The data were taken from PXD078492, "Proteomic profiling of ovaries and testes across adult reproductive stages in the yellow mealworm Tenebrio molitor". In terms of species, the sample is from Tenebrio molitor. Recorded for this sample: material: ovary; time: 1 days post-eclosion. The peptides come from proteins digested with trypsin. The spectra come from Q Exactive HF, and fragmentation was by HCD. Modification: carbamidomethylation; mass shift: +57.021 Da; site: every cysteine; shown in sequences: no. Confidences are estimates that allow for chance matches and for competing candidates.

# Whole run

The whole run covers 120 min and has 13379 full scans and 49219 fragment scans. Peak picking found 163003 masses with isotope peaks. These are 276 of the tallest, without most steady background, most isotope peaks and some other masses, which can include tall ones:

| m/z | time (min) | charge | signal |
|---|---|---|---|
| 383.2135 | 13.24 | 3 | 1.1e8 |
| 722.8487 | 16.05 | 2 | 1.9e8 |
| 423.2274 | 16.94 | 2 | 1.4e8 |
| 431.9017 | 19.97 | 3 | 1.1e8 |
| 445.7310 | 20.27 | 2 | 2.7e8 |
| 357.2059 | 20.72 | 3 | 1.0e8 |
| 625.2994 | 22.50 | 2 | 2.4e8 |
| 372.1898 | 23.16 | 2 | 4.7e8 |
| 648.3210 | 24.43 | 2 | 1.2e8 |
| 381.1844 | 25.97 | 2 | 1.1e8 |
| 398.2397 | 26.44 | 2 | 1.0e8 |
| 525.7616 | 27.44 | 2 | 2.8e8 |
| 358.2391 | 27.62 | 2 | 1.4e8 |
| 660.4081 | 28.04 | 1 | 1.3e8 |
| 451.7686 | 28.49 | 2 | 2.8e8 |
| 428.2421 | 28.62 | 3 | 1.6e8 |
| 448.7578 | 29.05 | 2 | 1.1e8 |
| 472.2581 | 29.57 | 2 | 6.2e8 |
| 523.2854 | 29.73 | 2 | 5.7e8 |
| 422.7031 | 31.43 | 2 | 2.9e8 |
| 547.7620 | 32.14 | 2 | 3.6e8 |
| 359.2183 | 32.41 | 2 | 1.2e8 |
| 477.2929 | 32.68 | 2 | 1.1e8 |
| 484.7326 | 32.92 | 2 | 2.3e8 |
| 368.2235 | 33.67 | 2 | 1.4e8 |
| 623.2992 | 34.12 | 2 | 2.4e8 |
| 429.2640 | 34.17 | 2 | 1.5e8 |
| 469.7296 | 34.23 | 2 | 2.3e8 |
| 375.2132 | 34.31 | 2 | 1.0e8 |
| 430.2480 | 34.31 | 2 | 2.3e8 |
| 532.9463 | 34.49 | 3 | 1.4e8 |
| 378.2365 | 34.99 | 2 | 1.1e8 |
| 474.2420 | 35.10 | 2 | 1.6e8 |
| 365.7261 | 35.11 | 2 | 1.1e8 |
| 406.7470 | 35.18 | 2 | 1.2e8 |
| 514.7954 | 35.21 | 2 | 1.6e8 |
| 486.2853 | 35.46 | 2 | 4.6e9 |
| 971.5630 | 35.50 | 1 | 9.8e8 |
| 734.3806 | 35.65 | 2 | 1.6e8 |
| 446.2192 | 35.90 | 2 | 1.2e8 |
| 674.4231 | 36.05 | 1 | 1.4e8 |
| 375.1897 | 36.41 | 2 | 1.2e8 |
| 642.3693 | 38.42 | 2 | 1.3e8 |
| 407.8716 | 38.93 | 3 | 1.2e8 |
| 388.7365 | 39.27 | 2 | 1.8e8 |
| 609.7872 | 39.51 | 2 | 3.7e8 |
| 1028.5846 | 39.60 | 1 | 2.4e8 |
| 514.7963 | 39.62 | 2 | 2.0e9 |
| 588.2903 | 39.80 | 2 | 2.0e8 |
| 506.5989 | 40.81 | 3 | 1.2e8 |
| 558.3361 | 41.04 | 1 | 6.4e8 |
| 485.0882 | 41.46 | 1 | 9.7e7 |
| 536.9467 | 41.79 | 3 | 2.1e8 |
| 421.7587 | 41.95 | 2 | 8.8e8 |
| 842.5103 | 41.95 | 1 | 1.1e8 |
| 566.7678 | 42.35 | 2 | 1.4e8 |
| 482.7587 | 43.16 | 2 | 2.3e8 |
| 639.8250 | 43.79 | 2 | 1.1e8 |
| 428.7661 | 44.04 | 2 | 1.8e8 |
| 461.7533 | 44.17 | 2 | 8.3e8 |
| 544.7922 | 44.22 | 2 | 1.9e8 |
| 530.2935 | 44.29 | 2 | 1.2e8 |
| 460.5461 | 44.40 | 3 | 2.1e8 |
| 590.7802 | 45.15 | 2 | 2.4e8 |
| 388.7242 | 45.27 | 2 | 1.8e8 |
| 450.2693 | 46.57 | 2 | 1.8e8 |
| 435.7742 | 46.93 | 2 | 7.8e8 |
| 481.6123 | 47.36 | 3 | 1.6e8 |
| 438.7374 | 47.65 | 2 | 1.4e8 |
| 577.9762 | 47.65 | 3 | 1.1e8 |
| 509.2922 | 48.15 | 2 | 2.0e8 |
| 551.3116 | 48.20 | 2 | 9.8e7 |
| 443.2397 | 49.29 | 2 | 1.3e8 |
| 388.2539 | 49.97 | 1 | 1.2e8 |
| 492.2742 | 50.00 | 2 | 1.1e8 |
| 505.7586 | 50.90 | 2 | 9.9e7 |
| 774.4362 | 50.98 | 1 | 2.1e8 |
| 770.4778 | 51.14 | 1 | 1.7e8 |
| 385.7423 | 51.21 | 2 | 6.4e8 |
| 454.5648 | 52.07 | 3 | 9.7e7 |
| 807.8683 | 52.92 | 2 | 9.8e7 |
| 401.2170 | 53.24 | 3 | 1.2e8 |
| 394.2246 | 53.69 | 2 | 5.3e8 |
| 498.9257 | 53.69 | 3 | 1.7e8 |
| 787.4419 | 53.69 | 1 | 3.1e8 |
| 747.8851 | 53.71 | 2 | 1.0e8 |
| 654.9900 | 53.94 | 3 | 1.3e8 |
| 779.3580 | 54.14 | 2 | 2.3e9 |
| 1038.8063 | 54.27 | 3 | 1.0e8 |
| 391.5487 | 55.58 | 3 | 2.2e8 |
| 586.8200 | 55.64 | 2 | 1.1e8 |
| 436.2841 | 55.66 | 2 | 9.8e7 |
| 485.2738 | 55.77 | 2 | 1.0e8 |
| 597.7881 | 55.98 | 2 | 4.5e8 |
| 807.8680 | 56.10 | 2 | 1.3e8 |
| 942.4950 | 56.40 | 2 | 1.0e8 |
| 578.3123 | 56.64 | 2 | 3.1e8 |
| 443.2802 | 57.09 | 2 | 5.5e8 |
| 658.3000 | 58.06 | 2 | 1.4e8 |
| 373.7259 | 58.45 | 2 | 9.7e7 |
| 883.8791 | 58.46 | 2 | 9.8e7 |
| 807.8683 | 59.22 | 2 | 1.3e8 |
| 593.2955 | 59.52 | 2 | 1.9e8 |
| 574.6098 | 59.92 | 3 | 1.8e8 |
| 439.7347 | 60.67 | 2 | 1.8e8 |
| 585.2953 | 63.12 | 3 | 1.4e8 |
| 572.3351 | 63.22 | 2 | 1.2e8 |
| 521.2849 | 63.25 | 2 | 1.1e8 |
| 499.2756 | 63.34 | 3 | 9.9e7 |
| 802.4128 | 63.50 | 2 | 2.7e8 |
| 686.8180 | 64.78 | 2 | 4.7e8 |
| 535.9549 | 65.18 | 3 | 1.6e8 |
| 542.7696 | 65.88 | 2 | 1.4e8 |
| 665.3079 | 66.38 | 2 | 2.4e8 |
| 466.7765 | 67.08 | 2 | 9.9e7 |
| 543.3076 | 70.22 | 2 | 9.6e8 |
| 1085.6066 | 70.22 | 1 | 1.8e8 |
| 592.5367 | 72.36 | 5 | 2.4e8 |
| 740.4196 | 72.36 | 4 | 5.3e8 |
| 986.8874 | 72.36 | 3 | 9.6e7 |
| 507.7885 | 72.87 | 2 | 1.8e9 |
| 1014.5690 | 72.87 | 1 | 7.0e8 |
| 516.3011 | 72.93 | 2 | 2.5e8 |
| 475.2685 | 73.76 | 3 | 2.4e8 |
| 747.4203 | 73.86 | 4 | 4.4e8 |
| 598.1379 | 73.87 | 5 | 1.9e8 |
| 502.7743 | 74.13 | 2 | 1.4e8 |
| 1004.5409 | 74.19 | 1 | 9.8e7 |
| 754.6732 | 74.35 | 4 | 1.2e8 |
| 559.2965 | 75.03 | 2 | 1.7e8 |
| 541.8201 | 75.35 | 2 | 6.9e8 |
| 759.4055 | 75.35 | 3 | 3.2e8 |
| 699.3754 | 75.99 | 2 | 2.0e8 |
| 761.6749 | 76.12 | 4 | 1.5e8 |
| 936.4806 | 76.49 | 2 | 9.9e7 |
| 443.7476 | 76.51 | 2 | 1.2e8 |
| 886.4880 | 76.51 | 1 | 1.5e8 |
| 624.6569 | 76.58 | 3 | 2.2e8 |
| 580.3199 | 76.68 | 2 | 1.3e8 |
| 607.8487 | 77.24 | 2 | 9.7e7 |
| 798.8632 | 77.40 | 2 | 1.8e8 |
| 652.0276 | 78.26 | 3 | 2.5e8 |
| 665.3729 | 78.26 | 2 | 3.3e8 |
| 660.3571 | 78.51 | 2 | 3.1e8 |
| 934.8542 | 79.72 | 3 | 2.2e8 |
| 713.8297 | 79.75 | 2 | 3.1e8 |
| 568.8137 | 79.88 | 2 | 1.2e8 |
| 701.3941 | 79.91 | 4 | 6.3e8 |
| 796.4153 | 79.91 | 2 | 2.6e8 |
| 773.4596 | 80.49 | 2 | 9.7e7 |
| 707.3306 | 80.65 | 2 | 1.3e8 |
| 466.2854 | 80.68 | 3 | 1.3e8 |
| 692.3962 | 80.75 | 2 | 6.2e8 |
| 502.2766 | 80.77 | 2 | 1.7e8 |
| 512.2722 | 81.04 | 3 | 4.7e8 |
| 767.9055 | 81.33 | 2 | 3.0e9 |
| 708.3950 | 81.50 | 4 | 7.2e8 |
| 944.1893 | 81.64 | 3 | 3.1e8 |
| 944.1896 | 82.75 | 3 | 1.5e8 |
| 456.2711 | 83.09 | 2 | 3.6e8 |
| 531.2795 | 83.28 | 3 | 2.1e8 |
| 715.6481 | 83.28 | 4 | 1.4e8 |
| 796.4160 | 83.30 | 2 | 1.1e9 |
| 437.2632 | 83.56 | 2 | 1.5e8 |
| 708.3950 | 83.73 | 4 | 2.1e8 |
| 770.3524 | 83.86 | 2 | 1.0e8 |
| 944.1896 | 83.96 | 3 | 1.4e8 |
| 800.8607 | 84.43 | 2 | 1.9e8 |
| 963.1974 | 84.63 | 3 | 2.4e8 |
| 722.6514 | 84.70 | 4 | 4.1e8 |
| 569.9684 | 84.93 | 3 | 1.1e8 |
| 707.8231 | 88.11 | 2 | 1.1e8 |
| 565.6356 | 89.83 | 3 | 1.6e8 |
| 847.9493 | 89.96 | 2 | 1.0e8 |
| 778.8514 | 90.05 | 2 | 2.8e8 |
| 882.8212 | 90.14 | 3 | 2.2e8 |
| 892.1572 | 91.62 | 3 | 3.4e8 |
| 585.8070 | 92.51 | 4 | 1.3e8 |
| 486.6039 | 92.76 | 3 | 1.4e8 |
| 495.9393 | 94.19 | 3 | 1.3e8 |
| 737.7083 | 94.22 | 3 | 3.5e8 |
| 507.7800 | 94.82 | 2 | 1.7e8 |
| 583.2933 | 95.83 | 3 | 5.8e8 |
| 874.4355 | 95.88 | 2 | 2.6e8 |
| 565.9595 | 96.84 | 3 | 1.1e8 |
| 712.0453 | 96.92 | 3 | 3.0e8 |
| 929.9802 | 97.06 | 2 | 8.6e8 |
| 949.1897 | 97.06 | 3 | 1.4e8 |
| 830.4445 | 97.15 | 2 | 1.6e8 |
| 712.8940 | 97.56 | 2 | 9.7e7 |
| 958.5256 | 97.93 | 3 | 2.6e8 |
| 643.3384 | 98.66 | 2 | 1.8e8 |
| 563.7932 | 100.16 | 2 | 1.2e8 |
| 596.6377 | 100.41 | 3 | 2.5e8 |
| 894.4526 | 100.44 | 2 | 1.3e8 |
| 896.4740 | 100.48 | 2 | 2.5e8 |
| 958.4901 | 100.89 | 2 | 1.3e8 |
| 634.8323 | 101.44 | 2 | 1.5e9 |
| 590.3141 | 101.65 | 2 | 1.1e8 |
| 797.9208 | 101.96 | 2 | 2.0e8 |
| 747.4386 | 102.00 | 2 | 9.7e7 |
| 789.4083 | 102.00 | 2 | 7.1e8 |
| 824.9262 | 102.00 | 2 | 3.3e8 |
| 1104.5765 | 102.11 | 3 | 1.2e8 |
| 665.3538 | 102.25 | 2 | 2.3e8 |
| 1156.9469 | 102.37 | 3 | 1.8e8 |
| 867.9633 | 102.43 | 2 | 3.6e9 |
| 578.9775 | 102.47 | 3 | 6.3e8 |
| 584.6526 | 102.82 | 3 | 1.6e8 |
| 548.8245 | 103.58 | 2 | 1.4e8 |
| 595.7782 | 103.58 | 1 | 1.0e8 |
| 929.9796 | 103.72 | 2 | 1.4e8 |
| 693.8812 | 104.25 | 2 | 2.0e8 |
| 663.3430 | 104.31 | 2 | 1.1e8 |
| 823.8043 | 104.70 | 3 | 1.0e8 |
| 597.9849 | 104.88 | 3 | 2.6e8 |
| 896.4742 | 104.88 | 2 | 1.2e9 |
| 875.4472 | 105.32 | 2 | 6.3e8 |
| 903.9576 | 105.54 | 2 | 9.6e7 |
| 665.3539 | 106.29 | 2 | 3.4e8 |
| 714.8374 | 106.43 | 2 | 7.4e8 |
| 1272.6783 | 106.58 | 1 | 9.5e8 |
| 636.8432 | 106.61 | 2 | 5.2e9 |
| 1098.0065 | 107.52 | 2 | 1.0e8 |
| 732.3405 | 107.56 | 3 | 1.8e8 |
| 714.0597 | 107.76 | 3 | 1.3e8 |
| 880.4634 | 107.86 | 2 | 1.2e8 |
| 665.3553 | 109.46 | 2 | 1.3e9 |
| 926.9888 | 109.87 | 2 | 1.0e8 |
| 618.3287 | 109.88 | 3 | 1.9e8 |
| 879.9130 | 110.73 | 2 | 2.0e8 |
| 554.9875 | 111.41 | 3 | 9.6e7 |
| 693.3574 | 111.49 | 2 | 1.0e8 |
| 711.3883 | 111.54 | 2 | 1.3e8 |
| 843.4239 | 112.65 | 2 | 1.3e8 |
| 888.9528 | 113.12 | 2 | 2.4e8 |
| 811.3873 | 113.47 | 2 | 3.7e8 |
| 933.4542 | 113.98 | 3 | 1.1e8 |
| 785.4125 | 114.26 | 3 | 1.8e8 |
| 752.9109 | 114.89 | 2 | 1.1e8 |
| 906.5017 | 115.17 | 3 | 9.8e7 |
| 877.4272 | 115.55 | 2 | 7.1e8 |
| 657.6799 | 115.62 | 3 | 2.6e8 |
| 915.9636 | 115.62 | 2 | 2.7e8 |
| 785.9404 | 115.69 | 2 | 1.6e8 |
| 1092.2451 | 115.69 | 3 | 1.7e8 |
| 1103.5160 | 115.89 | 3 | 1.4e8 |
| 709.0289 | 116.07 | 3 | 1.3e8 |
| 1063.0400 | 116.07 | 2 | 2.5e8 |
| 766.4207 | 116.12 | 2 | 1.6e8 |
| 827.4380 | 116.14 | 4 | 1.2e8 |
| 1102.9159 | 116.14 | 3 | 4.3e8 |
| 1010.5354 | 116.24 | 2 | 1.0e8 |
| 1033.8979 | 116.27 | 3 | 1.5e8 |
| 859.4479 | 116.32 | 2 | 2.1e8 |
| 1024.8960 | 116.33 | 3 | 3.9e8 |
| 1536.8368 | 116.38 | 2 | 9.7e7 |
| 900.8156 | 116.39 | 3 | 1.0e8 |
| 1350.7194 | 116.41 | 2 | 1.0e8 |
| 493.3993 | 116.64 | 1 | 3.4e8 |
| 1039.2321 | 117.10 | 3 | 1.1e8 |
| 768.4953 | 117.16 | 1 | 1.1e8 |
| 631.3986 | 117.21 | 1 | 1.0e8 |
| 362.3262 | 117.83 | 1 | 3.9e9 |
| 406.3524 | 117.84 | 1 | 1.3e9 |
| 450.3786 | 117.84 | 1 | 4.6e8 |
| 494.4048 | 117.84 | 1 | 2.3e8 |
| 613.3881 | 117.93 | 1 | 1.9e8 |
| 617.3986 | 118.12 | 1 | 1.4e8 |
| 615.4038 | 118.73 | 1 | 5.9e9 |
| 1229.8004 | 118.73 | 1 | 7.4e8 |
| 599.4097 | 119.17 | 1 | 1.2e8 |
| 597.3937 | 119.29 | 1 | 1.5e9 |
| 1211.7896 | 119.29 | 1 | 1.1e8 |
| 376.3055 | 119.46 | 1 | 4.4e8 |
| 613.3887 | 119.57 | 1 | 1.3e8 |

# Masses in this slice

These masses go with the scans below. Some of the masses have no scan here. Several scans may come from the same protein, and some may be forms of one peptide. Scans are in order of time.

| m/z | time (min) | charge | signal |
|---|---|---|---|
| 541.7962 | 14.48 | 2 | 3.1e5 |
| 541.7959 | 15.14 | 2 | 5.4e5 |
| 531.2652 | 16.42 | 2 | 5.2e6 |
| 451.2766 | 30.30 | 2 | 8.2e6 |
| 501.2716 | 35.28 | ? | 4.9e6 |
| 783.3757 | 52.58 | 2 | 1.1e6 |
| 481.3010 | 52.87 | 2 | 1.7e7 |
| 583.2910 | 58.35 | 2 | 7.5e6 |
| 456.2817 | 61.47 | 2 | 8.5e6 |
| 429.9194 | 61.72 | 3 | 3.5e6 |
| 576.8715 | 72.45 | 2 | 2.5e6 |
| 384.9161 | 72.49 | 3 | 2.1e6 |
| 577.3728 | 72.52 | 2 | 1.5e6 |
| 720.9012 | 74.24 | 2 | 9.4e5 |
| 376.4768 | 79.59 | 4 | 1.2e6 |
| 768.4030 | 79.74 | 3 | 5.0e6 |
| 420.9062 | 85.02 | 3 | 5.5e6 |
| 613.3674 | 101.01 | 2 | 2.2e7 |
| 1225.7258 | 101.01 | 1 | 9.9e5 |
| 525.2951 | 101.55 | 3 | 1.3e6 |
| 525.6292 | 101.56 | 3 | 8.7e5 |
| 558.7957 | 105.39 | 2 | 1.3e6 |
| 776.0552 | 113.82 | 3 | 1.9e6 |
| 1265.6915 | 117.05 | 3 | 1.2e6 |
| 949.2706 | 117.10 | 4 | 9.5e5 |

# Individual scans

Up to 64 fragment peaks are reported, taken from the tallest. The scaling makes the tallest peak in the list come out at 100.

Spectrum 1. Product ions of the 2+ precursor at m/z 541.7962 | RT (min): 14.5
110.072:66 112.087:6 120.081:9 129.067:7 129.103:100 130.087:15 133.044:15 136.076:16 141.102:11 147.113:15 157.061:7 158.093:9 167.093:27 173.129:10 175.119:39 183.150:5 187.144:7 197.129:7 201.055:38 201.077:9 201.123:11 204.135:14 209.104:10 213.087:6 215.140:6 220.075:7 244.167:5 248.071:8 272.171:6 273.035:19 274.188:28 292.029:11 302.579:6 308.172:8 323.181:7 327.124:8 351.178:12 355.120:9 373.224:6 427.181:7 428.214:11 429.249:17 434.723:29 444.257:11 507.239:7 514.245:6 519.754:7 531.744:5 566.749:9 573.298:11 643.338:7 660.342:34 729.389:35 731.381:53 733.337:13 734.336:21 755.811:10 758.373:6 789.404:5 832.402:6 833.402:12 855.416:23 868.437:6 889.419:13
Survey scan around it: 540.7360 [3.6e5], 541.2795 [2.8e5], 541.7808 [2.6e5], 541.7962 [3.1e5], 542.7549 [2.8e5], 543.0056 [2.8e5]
Fragment annotation: 147.113: y1+, 429.249: y4+, 643.338: y6+, 758.373: y7+, 855.416: y8+, 428.214: y8++, 129.103: y1-H2O+, 130.087: y1-NH3+, 201.123: y2-NH3+
Likeliest peptide: KVPDVDPNAK (confidence 0.90)

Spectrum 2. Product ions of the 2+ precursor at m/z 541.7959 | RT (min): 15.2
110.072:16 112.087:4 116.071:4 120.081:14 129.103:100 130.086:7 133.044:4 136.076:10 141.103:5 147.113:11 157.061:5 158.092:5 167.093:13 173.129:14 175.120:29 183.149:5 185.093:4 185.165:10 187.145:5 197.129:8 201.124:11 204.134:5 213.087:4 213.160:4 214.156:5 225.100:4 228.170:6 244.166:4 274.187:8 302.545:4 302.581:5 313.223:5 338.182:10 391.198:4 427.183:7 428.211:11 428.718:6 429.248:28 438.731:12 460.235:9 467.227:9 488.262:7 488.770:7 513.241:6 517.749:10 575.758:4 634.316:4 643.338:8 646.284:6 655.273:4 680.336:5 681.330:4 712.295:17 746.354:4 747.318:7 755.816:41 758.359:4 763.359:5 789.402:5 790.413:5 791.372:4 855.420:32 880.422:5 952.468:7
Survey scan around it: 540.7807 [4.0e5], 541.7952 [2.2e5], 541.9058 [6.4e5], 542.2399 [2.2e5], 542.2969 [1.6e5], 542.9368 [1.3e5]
The same precursor as scan 1. Recurring here: scan 1's y1+, y4+, y6+, y7+, y8+ and y8++.
Fragment annotation: 147.113: y1+, 429.248: y4+, 643.338: y6+, 758.359: y7+, 855.420: y8+, 428.211: y8++, 228.170: b2+, 129.103: y1-H2O+, 130.086: y1-NH3+, 201.124: y2-NH3+, 460.235: b9-NH3++, 427.183: int PDVD
Likeliest peptide: KVPDVDPNAK (confidence 0.99)

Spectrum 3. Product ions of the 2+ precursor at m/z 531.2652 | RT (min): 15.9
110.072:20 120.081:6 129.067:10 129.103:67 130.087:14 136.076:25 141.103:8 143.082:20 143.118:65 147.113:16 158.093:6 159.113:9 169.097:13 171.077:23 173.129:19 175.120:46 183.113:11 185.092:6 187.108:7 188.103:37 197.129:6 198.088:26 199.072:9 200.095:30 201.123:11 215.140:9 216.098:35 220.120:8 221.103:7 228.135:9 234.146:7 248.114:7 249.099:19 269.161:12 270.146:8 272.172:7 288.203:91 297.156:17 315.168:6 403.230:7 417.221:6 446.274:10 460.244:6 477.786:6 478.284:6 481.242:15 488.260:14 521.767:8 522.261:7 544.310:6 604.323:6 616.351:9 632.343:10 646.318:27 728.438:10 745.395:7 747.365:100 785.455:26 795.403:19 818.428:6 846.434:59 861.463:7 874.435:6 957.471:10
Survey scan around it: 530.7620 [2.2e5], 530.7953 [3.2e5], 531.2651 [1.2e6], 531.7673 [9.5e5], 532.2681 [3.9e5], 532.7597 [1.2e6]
Fragment annotation: 175.120: y1+, 288.203: y2+, 403.230: y3+, 646.318: y5+, 747.365: y6+, 846.434: y7+, 216.098: b2+, 315.168: b3+, 158.093: y1-NH3+, 198.088: b2-H2O+, 199.072: b2-NH3+, 297.156: b3-H2O+, 188.103: a2+, 522.261: p-H2O++, 173.129: int TV-CO, 183.113: int TV-H2O, 201.123: int TV
Likeliest peptide: NTVTNEDIR (confidence 0.99)

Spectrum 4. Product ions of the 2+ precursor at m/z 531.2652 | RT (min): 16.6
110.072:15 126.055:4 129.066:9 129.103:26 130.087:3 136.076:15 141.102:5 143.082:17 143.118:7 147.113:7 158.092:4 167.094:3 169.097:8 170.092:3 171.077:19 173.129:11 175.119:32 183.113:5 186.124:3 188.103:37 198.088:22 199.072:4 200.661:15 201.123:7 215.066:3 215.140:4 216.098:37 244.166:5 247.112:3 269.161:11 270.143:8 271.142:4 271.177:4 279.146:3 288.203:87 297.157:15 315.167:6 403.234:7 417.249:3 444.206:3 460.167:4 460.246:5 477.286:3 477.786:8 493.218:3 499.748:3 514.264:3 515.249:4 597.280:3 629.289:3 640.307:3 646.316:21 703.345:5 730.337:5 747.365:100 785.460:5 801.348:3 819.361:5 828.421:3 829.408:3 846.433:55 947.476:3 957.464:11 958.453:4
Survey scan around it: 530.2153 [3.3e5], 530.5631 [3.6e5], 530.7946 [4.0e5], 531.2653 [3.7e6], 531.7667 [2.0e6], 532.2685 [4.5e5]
Same precursor as scan 3. Shared peaks include scan 3's b2+, b3+, y1+, y2+, y3+, y5+, y6+ and y7+.
Fragment annotation: 175.119: y1+, 288.203: y2+, 403.234: y3+, 646.316: y5+, 747.365: y6+, 846.433: y7+, 947.476: y8+, 216.098: b2+, 315.167: b3+, 158.092: y1-NH3+, 271.177: y2-NH3+, 514.264: y4-H2O+, 515.249: y4-NH3+, 629.289: y5-NH3+, 730.337: y6-NH3+, 828.421: y7-H2O+, 829.408: y7-NH3+, 198.088: b2-H2O+, 199.072: b2-NH3+, 297.157: b3-H2O+, 188.103: a2+, 173.129: int TV-CO, 183.113: int TV-H2O, 201.123: int TV, 444.206: int VTNE, 460.167: int TNED
Likeliest peptide: NTVTNEDIR (confidence 0.99)

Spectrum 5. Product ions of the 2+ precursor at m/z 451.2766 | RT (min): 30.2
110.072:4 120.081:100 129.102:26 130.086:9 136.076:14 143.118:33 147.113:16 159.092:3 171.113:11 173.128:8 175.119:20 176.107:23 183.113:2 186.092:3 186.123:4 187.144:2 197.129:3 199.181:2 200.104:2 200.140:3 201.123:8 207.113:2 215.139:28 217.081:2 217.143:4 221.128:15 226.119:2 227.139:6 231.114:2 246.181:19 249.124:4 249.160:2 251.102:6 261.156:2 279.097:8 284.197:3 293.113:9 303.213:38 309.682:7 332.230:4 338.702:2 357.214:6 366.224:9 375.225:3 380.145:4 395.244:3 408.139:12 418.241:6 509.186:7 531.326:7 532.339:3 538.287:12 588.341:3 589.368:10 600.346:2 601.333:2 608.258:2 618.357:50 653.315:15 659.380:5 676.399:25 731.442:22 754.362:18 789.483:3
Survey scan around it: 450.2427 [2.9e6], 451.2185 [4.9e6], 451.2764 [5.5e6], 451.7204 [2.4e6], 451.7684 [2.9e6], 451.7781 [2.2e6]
Fragment annotation: 175.119: y1+, 303.213: y2+, 418.241: y3+, 531.326: y4+, 618.357: y5+, 309.682: y5++, 731.442: y6+, 366.224: y6++, 171.113: b2+, 284.197: b3+, 600.346: y5-H2O+, 601.333: y5-NH3+, 143.118: a2+, 357.214: int IDK
Likeliest peptide: GLISIDKR (confidence 0.99)

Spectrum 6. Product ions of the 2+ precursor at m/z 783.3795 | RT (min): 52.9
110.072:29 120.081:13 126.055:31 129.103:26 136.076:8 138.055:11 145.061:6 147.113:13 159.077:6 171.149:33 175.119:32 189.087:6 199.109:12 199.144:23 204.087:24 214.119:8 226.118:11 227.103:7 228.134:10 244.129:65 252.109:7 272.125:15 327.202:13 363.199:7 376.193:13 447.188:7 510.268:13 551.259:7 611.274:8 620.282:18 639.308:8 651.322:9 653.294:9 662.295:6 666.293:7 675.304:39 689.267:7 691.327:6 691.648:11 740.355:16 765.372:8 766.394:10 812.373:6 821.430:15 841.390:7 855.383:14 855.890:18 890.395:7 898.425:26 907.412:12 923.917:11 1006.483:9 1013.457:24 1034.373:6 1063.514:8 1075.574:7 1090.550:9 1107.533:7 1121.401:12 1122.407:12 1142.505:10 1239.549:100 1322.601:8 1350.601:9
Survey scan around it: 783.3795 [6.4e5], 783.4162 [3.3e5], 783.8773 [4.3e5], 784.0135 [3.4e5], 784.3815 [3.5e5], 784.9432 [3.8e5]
Fragment annotation: 175.119: y1+, 363.199: y3+, 510.268: y4+, 639.308: y5+, 740.355: y6+, 898.425: y8+, 1013.457: y9+, 1142.505: y10+, 1239.549: y11+, 620.282: y11++, 199.144: b2+, 327.202: b3+, 611.274: y11-H2O++, 675.304: y12-H2O++, 171.149: a2+, 159.077: int GT, 189.087: int TS, 199.109: int PE-CO, 226.118: int QP, 227.103: int PE, 228.134: int VQ, 120.081: immonium F
Likeliest peptide: VVQPEDGTTEFTSR (confidence 0.99)

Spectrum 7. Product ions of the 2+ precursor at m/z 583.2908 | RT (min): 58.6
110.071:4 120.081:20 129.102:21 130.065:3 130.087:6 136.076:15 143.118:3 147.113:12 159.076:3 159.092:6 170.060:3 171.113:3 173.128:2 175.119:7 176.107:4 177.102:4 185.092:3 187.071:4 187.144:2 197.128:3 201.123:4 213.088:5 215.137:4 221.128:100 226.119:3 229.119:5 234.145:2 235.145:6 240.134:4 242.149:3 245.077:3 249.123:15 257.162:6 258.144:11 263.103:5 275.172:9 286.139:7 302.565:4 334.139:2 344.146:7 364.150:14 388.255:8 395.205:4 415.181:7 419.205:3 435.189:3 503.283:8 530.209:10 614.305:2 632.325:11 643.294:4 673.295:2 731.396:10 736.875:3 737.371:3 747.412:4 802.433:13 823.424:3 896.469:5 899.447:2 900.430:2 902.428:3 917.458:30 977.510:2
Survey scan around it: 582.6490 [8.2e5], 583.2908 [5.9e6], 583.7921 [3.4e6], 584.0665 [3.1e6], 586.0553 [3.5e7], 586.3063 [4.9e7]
Fragment annotation: 147.113: y1+, 275.172: y2+, 388.255: y3+, 503.283: y4+, 632.325: y5+, 731.396: y6+, 802.433: y7+, 917.458: y8+, 249.123: b2+, 364.150: b3+, 435.189: b4+, 129.102: y1-H2O+, 130.087: y1-NH3+, 257.162: y2-H2O+, 258.144: y2-NH3+, 899.447: y8-H2O+, 900.430: y8-NH3+, 221.128: a2+, 143.118: int AV-CO, 159.076: int DA-CO, 171.113: int AV, 187.071: int DA, 201.123: int VE-CO, 229.119: int VE, 242.149: int IQ, 245.077: int ED, 263.103: int FD, 286.139: int DAV, 334.139: int FDA, 344.146: int VED, 415.181: int DAVE, 120.081: immonium F
Likeliest peptide: TFDAVEDIQK (confidence 0.99)

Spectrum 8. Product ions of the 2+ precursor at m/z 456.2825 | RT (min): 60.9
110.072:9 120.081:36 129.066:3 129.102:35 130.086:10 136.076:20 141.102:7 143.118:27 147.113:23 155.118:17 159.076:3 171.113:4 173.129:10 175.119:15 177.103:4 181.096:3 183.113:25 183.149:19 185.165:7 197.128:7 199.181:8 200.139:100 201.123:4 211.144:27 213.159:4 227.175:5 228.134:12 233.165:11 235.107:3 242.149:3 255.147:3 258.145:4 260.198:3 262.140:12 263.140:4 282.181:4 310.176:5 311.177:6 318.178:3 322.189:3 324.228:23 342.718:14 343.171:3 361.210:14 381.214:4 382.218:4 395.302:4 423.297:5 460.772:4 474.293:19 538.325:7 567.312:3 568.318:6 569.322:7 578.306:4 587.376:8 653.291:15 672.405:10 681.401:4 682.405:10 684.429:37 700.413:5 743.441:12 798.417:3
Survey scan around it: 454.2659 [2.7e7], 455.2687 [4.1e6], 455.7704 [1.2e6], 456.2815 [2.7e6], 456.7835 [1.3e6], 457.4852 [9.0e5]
Fragment annotation: 147.113: y1+, 262.140: y2+, 361.210: y3+, 474.293: y4+, 587.376: y5+, 684.429: y6+, 342.718: y6++, 228.134: b2+, 129.102: y1-H2O+, 130.086: y1-NH3+, 200.139: a2+, 324.228: int LPI, 423.297: int PIIV, 538.325: int PIIVD
Likeliest peptide: NLPIIVDK (confidence 0.99)

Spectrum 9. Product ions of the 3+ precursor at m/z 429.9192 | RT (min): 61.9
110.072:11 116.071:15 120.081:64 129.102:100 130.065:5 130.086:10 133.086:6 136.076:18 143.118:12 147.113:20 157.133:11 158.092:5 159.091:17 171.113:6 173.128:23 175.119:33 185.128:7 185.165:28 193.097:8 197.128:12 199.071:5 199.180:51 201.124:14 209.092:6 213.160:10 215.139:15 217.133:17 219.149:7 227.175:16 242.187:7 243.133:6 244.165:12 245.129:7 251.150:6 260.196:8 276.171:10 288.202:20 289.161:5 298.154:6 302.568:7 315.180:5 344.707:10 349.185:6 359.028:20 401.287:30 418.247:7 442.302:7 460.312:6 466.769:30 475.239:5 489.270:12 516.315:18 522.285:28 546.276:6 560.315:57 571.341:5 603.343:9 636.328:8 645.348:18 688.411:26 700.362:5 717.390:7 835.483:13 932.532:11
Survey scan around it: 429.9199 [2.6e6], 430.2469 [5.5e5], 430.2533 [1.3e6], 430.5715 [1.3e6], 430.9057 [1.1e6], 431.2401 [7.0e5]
Fragment annotation: 175.119: y1+, 289.161: y2+, 560.315: y5+, 688.411: y6+, 344.707: y6++, 835.483: y7+, 418.247: y7++, 932.532: y8+, 466.769: y8++, 227.175: b2+, 158.092: y1-NH3+, 522.285: y9-H2O++, 199.180: a2+, 120.081: immonium F
Likeliest peptide: LLEPFKGTINR (confidence 0.99)

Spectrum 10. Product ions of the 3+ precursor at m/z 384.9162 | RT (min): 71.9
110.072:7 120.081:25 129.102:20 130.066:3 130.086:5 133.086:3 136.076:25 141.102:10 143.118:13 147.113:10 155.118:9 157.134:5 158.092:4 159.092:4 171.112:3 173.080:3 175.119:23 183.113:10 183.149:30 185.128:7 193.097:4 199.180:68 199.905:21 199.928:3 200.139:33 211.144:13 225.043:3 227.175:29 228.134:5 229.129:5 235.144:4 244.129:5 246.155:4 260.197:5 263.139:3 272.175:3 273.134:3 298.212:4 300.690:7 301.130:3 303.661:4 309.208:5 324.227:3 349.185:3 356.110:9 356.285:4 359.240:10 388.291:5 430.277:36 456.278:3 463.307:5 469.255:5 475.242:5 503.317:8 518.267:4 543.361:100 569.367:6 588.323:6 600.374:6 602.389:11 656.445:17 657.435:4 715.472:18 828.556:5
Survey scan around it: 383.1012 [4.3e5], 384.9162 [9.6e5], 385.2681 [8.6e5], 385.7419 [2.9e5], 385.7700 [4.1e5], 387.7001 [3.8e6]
Relative to scan 8, this peptide measures about 241.18 Da heavier. Shared peaks include scan 8's b2+ and y1+. Shifted by that mass, divided by the ion's charge: that scan's y2+ to 503.317 (y4+ here), y3+ to 602.389 (y5+ here), y4+ to 715.472 (y6+ here), y5+ to 828.556 (y7+ here), y6++ to 463.307 (y8++ here).
Fragment annotation: 147.113: y1+, 260.197: y2+, 388.291: y3+, 503.317: y4+, 602.389: y5+, 715.472: y6+, 828.556: y7+, 463.307: y8++, 309.208: y8+++, 228.134: b2+, 129.102: y1-H2O+, 130.086: y1-NH3+, 200.139: a2+
Likeliest peptide: NLPIIVDKLK (confidence 0.99)
Probable co-eluting peptide: LLLALAR (2+), giving 175.119: y1+, 227.175: b2+, 246.155: y2+, 359.240: y3+, 430.277: y4+, 543.361: y5+, 656.445: y6+

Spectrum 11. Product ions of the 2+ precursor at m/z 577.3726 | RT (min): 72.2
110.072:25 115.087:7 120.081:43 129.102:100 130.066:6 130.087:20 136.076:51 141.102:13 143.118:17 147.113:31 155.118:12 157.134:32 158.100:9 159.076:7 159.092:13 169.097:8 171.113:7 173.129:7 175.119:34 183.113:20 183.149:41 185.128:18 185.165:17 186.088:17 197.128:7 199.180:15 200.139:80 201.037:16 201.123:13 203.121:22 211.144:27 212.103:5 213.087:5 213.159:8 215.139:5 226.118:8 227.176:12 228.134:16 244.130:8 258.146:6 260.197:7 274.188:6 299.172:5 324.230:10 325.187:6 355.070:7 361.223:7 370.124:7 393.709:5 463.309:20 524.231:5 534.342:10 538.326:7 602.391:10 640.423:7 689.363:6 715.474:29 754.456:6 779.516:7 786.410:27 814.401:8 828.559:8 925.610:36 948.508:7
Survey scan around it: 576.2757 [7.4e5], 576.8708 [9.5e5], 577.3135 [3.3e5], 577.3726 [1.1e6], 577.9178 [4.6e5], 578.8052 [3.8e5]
Fragment annotation: 147.113: y1+, 260.197: y2+, 602.391: y5+, 715.474: y6+, 828.559: y7+, 925.610: y8+, 463.309: y8++, 228.134: b2+, 325.187: b3+, 129.102: y1-H2O+, 130.087: y1-NH3+, 200.139: a2+, 324.230: int LPI, 538.326: int PIIVD
Likeliest peptide: NLPIIVDKLK picked at isotope +1 (confidence 0.99)

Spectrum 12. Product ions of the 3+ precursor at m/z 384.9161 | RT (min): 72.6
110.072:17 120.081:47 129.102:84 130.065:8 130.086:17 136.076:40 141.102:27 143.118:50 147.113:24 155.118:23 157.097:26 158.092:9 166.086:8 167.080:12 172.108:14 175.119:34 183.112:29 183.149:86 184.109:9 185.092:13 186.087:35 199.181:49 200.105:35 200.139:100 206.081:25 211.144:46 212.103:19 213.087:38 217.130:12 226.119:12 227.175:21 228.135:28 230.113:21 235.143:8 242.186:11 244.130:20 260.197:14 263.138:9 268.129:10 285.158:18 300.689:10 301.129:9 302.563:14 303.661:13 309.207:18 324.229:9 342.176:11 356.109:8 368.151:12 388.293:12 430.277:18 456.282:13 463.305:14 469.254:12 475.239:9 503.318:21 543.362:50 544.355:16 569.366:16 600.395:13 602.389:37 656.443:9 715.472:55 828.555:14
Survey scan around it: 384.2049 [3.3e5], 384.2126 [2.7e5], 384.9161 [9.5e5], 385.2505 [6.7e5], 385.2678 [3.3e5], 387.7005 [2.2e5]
Same precursor as scan 10. Recurring here: scan 10's y2+, y3+, y4+, y5+, y6+, y7+, y8++ and y8+++.
Fragment annotation: 147.113: y1+, 260.197: y2+, 388.293: y3+, 503.318: y4+, 602.389: y5+, 715.472: y6+, 828.555: y7+, 463.305: y8++, 309.207: y8+++, 228.135: b2+, 129.102: y1-H2O+, 130.086: y1-NH3+, 242.186: y2-H2O+, 200.139: a2+, 324.229: int LPI, 456.282: int IVDK
Likeliest peptide: NLPIIVDKLK (confidence 0.99)

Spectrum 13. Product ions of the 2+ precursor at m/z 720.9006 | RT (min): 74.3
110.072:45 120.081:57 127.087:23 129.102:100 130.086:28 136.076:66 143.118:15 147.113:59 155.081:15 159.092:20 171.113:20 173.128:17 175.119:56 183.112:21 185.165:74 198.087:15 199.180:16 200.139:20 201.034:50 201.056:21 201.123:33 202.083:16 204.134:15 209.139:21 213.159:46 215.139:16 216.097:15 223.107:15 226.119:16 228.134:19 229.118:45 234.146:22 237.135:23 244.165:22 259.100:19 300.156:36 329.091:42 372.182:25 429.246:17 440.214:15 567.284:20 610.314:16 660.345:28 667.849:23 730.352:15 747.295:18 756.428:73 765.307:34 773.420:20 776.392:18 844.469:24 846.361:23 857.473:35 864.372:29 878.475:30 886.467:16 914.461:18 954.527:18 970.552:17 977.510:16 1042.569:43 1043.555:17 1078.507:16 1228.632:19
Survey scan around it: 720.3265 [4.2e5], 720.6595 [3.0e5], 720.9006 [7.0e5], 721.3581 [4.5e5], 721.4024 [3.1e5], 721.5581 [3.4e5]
Fragment annotation: 147.113: y1+, 756.428: y7+, 857.473: y8+, 429.246: y8++, 970.552: y9+, 1228.632: y11+, 213.159: b2+, 129.102: y1-H2O+, 130.086: y1-NH3+, 185.165: a2+, 440.214: int PQVD
Likeliest peptide: IVEELTPQVDAVK (confidence 0.90)

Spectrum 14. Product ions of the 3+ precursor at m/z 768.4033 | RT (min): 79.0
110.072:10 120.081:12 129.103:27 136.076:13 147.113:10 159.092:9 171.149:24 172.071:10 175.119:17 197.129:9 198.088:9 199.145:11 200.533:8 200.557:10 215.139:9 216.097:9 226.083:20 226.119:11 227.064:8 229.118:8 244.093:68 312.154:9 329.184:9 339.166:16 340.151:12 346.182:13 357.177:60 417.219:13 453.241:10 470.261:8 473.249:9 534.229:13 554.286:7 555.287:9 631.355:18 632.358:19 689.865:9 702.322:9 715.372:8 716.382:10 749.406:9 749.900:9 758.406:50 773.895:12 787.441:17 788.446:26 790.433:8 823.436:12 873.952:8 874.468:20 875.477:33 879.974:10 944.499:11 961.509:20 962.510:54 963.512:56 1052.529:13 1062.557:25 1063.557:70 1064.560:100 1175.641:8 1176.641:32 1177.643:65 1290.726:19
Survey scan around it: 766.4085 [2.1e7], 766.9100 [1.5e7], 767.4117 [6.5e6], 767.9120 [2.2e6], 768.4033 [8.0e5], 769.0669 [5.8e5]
Fragment annotation: -
Likeliest peptide: no confident match

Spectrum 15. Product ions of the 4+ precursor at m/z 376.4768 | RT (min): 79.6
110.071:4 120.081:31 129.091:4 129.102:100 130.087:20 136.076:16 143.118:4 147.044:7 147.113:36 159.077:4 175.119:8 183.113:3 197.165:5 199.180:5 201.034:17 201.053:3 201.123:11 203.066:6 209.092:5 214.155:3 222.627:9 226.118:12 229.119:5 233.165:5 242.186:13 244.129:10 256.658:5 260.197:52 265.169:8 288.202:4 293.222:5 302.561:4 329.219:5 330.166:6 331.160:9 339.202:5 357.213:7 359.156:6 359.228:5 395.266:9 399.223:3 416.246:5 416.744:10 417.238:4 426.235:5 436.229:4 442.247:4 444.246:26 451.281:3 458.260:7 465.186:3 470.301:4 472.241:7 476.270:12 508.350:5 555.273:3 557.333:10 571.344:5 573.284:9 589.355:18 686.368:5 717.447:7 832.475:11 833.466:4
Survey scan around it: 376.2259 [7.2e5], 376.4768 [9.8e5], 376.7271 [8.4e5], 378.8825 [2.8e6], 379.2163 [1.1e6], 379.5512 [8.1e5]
Fragment annotation: 147.113: y1+, 260.197: y2+, 476.270: y4+, 589.355: y5+, 717.447: y6+, 359.228: y6++, 832.475: y7+, 416.744: y7++, 242.186: b2+, 329.219: b3+, 444.246: b4+, 222.627: b4++, 557.333: b5+, 129.102: y1-H2O+, 130.087: y1-NH3+, 357.213: y3-H2O+, 458.260: y4-H2O+, 571.344: y5-H2O+, 426.235: b4-H2O+, 330.166: int LTD, 331.160: int KSD
Likeliest peptide: LKSDIIDKLTDLK picked at isotope +1 (confidence 0.99)

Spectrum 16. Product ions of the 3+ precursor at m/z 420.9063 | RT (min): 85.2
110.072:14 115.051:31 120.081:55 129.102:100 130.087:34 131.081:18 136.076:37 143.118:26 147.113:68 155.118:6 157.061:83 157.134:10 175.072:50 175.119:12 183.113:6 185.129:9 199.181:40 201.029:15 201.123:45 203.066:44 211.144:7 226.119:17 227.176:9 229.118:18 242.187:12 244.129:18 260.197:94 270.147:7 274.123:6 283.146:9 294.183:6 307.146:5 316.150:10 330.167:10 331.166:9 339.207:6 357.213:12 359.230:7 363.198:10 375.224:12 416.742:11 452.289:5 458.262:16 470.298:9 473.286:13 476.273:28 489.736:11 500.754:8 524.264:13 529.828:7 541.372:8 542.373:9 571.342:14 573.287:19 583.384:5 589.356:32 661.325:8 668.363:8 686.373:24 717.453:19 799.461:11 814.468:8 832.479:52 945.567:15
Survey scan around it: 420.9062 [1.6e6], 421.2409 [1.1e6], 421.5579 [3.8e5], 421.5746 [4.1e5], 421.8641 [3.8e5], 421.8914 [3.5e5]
Fragment annotation: 147.113: y1+, 260.197: y2+, 375.224: y3+, 476.273: y4+, 589.356: y5+, 717.453: y6+, 359.230: y6++, 832.479: y7+, 416.742: y7++, 945.567: y8+, 473.286: y8++, 529.828: y9++, 203.066: b2+, 316.150: b3+, 129.102: y1-H2O+, 130.087: y1-NH3+, 242.187: y2-H2O+, 357.213: y3-H2O+, 458.262: y4-H2O+, 571.342: y5-H2O+, 814.468: y7-H2O+, 175.072: a2+, 199.181: int II-CO, 201.123: int DI-CO, 227.176: int II, 229.118: int DI, 244.129: int DK, 330.167: int LTD, 470.298: int IIDK
Likeliest peptide: SDIIDKLTDLK (confidence 0.99)

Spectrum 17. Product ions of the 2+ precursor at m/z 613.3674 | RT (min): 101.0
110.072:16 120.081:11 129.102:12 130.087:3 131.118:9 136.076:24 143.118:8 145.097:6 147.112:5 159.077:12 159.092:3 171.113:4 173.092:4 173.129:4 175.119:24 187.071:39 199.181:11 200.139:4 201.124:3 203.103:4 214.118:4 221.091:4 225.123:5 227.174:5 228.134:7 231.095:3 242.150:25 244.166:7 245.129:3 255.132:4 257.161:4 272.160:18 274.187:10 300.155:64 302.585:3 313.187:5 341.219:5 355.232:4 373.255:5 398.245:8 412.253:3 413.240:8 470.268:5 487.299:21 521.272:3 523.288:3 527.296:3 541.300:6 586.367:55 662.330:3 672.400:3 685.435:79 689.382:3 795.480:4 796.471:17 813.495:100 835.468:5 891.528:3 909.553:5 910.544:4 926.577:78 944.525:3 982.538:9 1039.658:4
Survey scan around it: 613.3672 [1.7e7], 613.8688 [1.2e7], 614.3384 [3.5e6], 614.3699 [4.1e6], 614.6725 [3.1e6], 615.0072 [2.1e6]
Fragment annotation: 175.119: y1+, 274.187: y2+, 373.255: y3+, 487.299: y4+, 586.367: y5+, 685.435: y6+, 813.495: y7+, 926.577: y8+, 1039.658: y9+, 187.071: b2+, 300.155: b3+, 413.240: b4+, 541.300: b5+, 257.161: y2-NH3+, 470.268: y4-NH3+, 796.471: y7-NH3+, 909.553: y8-NH3+, 523.288: b5-H2O+, 835.468: b8-H2O+, 159.077: a2+, 272.160: a3+, 199.181: int IL-CO, 200.139: int QV-CO, 214.118: int VN, 227.174: int IL, 228.134: int QV, 242.150: int LQ, 313.187: int VVN, 341.219: int LQV, 355.232: int ILQ, 412.253: int VVNV
Likeliest peptide: DAILQVVNVVR (confidence 0.99)

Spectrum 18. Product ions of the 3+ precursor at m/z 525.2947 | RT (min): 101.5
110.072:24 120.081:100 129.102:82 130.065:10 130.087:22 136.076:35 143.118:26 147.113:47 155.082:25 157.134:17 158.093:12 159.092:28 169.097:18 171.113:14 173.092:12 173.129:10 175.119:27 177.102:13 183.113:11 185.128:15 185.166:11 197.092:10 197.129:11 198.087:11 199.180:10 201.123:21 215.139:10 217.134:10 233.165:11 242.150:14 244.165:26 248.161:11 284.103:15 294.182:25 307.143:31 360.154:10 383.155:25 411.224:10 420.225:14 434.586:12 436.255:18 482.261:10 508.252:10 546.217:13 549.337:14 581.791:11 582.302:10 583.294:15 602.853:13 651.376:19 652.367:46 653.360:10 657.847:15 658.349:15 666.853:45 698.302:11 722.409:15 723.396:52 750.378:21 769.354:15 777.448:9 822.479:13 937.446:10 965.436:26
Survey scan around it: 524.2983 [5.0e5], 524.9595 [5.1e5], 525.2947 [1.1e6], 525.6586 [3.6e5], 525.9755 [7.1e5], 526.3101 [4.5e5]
Fragment annotation: 147.113: y1+, 294.182: y2+, 183.113: y3++, 436.255: y4+, 549.337: y5+, 777.448: y7+, 602.853: y11++, 651.376: y12++, 434.586: y12+++, 722.409: y14++, 129.102: y1-H2O+, 130.087: y1-NH3+, 173.092: a2+, 120.081: immonium F
Likeliest peptide: EAAPGIEKDLLAAFK picked at isotope +1 (confidence 0.99)

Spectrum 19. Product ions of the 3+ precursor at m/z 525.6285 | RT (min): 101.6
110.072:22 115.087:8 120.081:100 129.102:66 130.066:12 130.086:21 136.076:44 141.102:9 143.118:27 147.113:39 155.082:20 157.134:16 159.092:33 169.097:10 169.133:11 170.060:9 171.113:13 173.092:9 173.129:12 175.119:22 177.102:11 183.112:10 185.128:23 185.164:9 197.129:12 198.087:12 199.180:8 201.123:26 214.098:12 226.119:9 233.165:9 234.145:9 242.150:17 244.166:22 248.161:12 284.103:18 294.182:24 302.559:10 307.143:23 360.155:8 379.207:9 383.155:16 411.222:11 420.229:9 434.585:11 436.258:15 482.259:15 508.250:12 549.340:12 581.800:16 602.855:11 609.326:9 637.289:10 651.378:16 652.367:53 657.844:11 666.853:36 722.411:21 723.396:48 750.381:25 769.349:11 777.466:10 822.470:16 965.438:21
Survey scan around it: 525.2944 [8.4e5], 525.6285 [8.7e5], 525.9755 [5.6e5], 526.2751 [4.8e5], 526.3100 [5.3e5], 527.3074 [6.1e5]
Fragment annotation: 147.113: y1+, 294.182: y2+, 183.112: y3++, 436.258: y4+, 549.340: y5+, 777.466: y7+, 602.855: y11++, 651.378: y12++, 434.585: y12+++, 722.411: y14++, 129.102: y1-H2O+, 130.086: y1-NH3+, 173.092: a2+, 226.119: int APG, 120.081: immonium F
Likeliest peptide: EAAPGIEKDLLAAFK picked at isotope +2 (confidence 0.99)

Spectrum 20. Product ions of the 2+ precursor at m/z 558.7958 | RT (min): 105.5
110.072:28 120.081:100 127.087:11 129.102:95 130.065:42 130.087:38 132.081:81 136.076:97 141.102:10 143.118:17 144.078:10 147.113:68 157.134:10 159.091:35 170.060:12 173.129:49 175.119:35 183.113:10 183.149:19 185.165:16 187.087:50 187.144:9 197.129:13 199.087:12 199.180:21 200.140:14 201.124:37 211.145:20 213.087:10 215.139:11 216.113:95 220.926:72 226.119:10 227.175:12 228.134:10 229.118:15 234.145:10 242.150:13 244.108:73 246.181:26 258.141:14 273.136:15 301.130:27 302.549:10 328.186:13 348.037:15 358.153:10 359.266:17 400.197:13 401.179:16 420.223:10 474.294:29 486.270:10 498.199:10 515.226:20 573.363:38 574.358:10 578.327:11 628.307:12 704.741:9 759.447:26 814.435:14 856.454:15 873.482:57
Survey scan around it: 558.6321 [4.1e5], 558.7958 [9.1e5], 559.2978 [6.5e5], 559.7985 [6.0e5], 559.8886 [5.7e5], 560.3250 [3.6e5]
Fragment annotation: 147.113: y1+, 246.181: y2+, 359.266: y3+, 474.294: y4+, 573.363: y5+, 759.447: y6+, 873.482: y7+, 244.108: b2+, 358.153: b3+, 129.102: y1-H2O+, 130.087: y1-NH3+, 856.454: y7-NH3+, 216.113: a2+, 328.186: int VDI, 400.197: int NWV, 401.179: int WVD, 515.226: int NWVD, 159.091: immonium W
Likeliest peptide: GWNWVDIVK (confidence 0.99)

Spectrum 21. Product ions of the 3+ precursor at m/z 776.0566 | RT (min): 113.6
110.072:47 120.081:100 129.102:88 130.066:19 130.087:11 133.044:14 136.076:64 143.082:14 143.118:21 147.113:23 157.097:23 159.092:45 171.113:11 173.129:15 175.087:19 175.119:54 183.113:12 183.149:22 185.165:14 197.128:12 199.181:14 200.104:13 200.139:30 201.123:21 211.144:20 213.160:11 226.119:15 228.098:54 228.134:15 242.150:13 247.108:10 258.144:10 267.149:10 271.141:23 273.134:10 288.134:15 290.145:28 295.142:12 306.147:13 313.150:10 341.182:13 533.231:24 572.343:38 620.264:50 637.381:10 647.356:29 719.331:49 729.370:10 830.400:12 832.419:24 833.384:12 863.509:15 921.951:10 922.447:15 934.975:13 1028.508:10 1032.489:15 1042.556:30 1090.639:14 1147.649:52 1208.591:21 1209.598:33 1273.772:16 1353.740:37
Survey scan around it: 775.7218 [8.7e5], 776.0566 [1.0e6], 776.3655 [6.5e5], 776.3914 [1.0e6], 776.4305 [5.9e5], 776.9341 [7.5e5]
Fragment annotation: 175.119: y1+, 290.145: y2+, 533.231: y5+, 620.264: y6+, 719.331: y7+, 832.419: y8+, 1042.556: y10+, 1353.740: y13+, 934.975: y17++, 157.097: b2+, 271.141: b3+, 129.102: a2+, 183.149: int LP-CO, 185.165: int IV-CO, 211.144: int LP, 213.160: int IV, 110.072: immonium H, 120.081: immonium F, 133.044: immonium C(cam), 159.092: immonium W
Likeliest peptide: GVNWACFHPTLPLIVSGADDR picked at isotope +1 (confidence 0.99)

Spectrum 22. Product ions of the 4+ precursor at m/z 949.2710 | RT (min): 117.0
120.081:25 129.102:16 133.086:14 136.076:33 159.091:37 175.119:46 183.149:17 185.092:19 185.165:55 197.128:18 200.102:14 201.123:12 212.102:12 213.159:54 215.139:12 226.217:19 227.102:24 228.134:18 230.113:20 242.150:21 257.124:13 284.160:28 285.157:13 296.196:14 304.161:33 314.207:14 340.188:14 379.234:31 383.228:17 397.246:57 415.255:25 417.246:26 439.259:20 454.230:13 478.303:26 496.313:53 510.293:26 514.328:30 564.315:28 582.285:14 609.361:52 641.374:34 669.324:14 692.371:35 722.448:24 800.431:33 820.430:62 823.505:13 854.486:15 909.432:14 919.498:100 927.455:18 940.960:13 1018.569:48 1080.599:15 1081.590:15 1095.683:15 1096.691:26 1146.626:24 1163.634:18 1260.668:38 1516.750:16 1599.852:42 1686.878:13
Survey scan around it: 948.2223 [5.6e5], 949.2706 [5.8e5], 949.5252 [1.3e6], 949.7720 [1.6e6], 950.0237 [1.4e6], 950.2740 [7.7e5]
Fragment annotation: 175.119: y1+, 304.161: y2+, 417.246: y3+, 564.315: y4+, 692.371: y5+, 820.430: y6+, 919.498: y7+, 1018.569: y8+, 1146.626: y9+, 1260.668: y10+, 1599.852: y13+, 800.431: y13++, 1686.878: y14+, 213.159: b2+, 314.207: b3+, 415.255: b4+, 514.328: b5+, 296.196: b3-H2O+, 397.246: b4-H2O+, 496.313: b5-H2O+, 185.165: a2+, 185.092: int SP, 197.128: int VP, 200.102: int AQ, 201.123: int VT, 212.102: int TQ-H2O, 215.139: int IT, 227.102: int PE, 228.134: int LN, 230.113: int TQ, 257.124: int QQ, 340.188: int PEL, 454.230: int PELN, 510.293: int PVLEA, 582.285: int PELNQ, 609.361: int PVLEAV, 120.081: immonium F
Likeliest peptide: IVTTVPVLEAVITQETLAQTSPELNQVVQQFIER (confidence 0.90)

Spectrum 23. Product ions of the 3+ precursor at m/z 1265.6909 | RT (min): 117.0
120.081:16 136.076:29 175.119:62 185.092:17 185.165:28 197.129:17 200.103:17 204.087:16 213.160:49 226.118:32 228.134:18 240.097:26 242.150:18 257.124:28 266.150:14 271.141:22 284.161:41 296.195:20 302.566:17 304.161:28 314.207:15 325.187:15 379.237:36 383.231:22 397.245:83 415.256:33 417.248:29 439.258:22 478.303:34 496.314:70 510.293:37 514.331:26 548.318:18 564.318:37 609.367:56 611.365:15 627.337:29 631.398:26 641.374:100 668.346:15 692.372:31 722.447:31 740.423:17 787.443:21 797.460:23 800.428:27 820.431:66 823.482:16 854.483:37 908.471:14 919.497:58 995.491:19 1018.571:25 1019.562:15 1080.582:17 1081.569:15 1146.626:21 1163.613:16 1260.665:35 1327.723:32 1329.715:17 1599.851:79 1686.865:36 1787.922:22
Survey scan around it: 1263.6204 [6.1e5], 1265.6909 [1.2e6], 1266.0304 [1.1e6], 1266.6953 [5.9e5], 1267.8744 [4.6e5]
Fragment annotation: 175.119: y1+, 304.161: y2+, 417.248: y3+, 564.318: y4+, 692.372: y5+, 820.431: y6+, 919.497: y7+, 1018.571: y8+, 1146.626: y9+, 1260.665: y10+, 1599.851: y13+, 800.428: y13++, 1686.865: y14+, 1787.922: y15+, 213.160: b2+, 314.207: b3+, 415.256: b4+, 296.195: b3-H2O+, 397.245: b4-H2O+, 496.314: b5-H2O+, 185.165: a2+, 185.092: int SP, 197.129: int VP, 200.103: int AQ, 228.134: int LN, 257.124: int QQ, 439.258: int PVLE, 510.293: int PVLEA, 120.081: immonium F
Likeliest peptide: IVTTVPVLEAVITQETLAQTSPELNQVVQQFIER picked at isotope +1 (confidence 0.98)

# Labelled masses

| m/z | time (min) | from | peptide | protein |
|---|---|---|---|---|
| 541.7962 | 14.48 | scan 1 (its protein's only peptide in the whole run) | KVPDVDPNAK | Coatomer subunit alpha (A0A8J6LGN7) (rests on one peptide) |
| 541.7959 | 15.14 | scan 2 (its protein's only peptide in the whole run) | KVPDVDPNAK | Coatomer subunit alpha (A0A8J6LGN7) (rests on one peptide) |
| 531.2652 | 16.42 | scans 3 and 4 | NTVTNEDIR | Paramyosin (A0A8J6L7Z8) |
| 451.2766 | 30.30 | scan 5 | GLISIDKR | Paramyosin (A0A8J6L7Z8) |
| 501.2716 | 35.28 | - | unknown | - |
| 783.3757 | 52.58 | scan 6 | VVQPEDGTTEFTSR | Uncharacterized protein (A0A8J6HBW1) |
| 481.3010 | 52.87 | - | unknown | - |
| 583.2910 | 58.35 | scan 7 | TFDAVEDIQK | Paramyosin (A0A8J6L7Z8) |
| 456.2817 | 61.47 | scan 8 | NLPIIVDK | Paramyosin (A0A8J6L7Z8) |
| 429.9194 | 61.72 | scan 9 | LLEPFKGTINR | Paramyosin (A0A8J6L7Z8) |
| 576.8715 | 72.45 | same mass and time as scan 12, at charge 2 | NLPIIVDKLK | Paramyosin (A0A8J6L7Z8) |
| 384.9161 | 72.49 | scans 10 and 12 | NLPIIVDKLK | Paramyosin (A0A8J6L7Z8) |
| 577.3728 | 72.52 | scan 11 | NLPIIVDKLK picked at isotope +1 | Paramyosin (A0A8J6L7Z8) |
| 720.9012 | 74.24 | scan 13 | IVEELTPQVDAVK | Uncharacterized protein (A0A8J6HBW1) |
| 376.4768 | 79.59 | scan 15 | LKSDIIDKLTDLK picked at isotope +1 | Paramyosin (A0A8J6L7Z8) |
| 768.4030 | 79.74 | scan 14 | unknown | - |
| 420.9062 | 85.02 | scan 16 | SDIIDKLTDLK | Paramyosin (A0A8J6L7Z8) |
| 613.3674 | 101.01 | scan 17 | DAILQVVNVVR | Paramyosin (A0A8J6L7Z8) |
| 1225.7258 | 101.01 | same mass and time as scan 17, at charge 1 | DAILQVVNVVR | Paramyosin (A0A8J6L7Z8) |
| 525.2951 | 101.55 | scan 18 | EAAPGIEKDLLAAFK picked at isotope +1 | Uncharacterized protein (A0A8J6HBW1) |
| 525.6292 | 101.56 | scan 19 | EAAPGIEKDLLAAFK picked at isotope +2 | Uncharacterized protein (A0A8J6HBW1) |
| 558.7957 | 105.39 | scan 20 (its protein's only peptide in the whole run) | GWNWVDIVK | Probable DNA replication complex GINS protein PSF2 (A0A8J6HQ79) (rests on one peptide) |
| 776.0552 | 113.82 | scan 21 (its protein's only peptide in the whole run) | GVNWACFHPTLPLIVSGADDR picked at isotope +1 | Coatomer subunit alpha (A0A8J6LGN7) (rests on one peptide) |
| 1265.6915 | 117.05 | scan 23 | IVTTVPVLEAVITQETLAQTSPELNQVVQQFIER picked at isotope +1 | Uncharacterized protein (A0A8J6HBW1) |
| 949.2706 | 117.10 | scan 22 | IVTTVPVLEAVITQETLAQTSPELNQVVQQFIER | Uncharacterized protein (A0A8J6HBW1) |

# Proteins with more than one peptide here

- Scans 1, 2 and 21: 2 peptides of Coatomer subunit alpha (GEV33_004051, A0A8J6LGN7). These scans cover residues 170-190 and 747-756 of its 1181 residues.
- Scans 3, 4, 5, 7, 8, 9, 10, 11, 12, 15, 16 and 17: 9 peptides of Paramyosin (GEV33_012666, A0A8J6L7Z8). These scans cover residues 25-44, 67-74, 77-87 and 113-143 of its 544 residues.
- Scans 6, 13, 18, 19, 22 and 23: 4 peptides of Uncharacterized protein (GEV33_011559, A0A8J6HBW1). These scans cover residues 3854-3866, 6052-6085, 6383-6397 and 6508-6521 of its 7966 residues.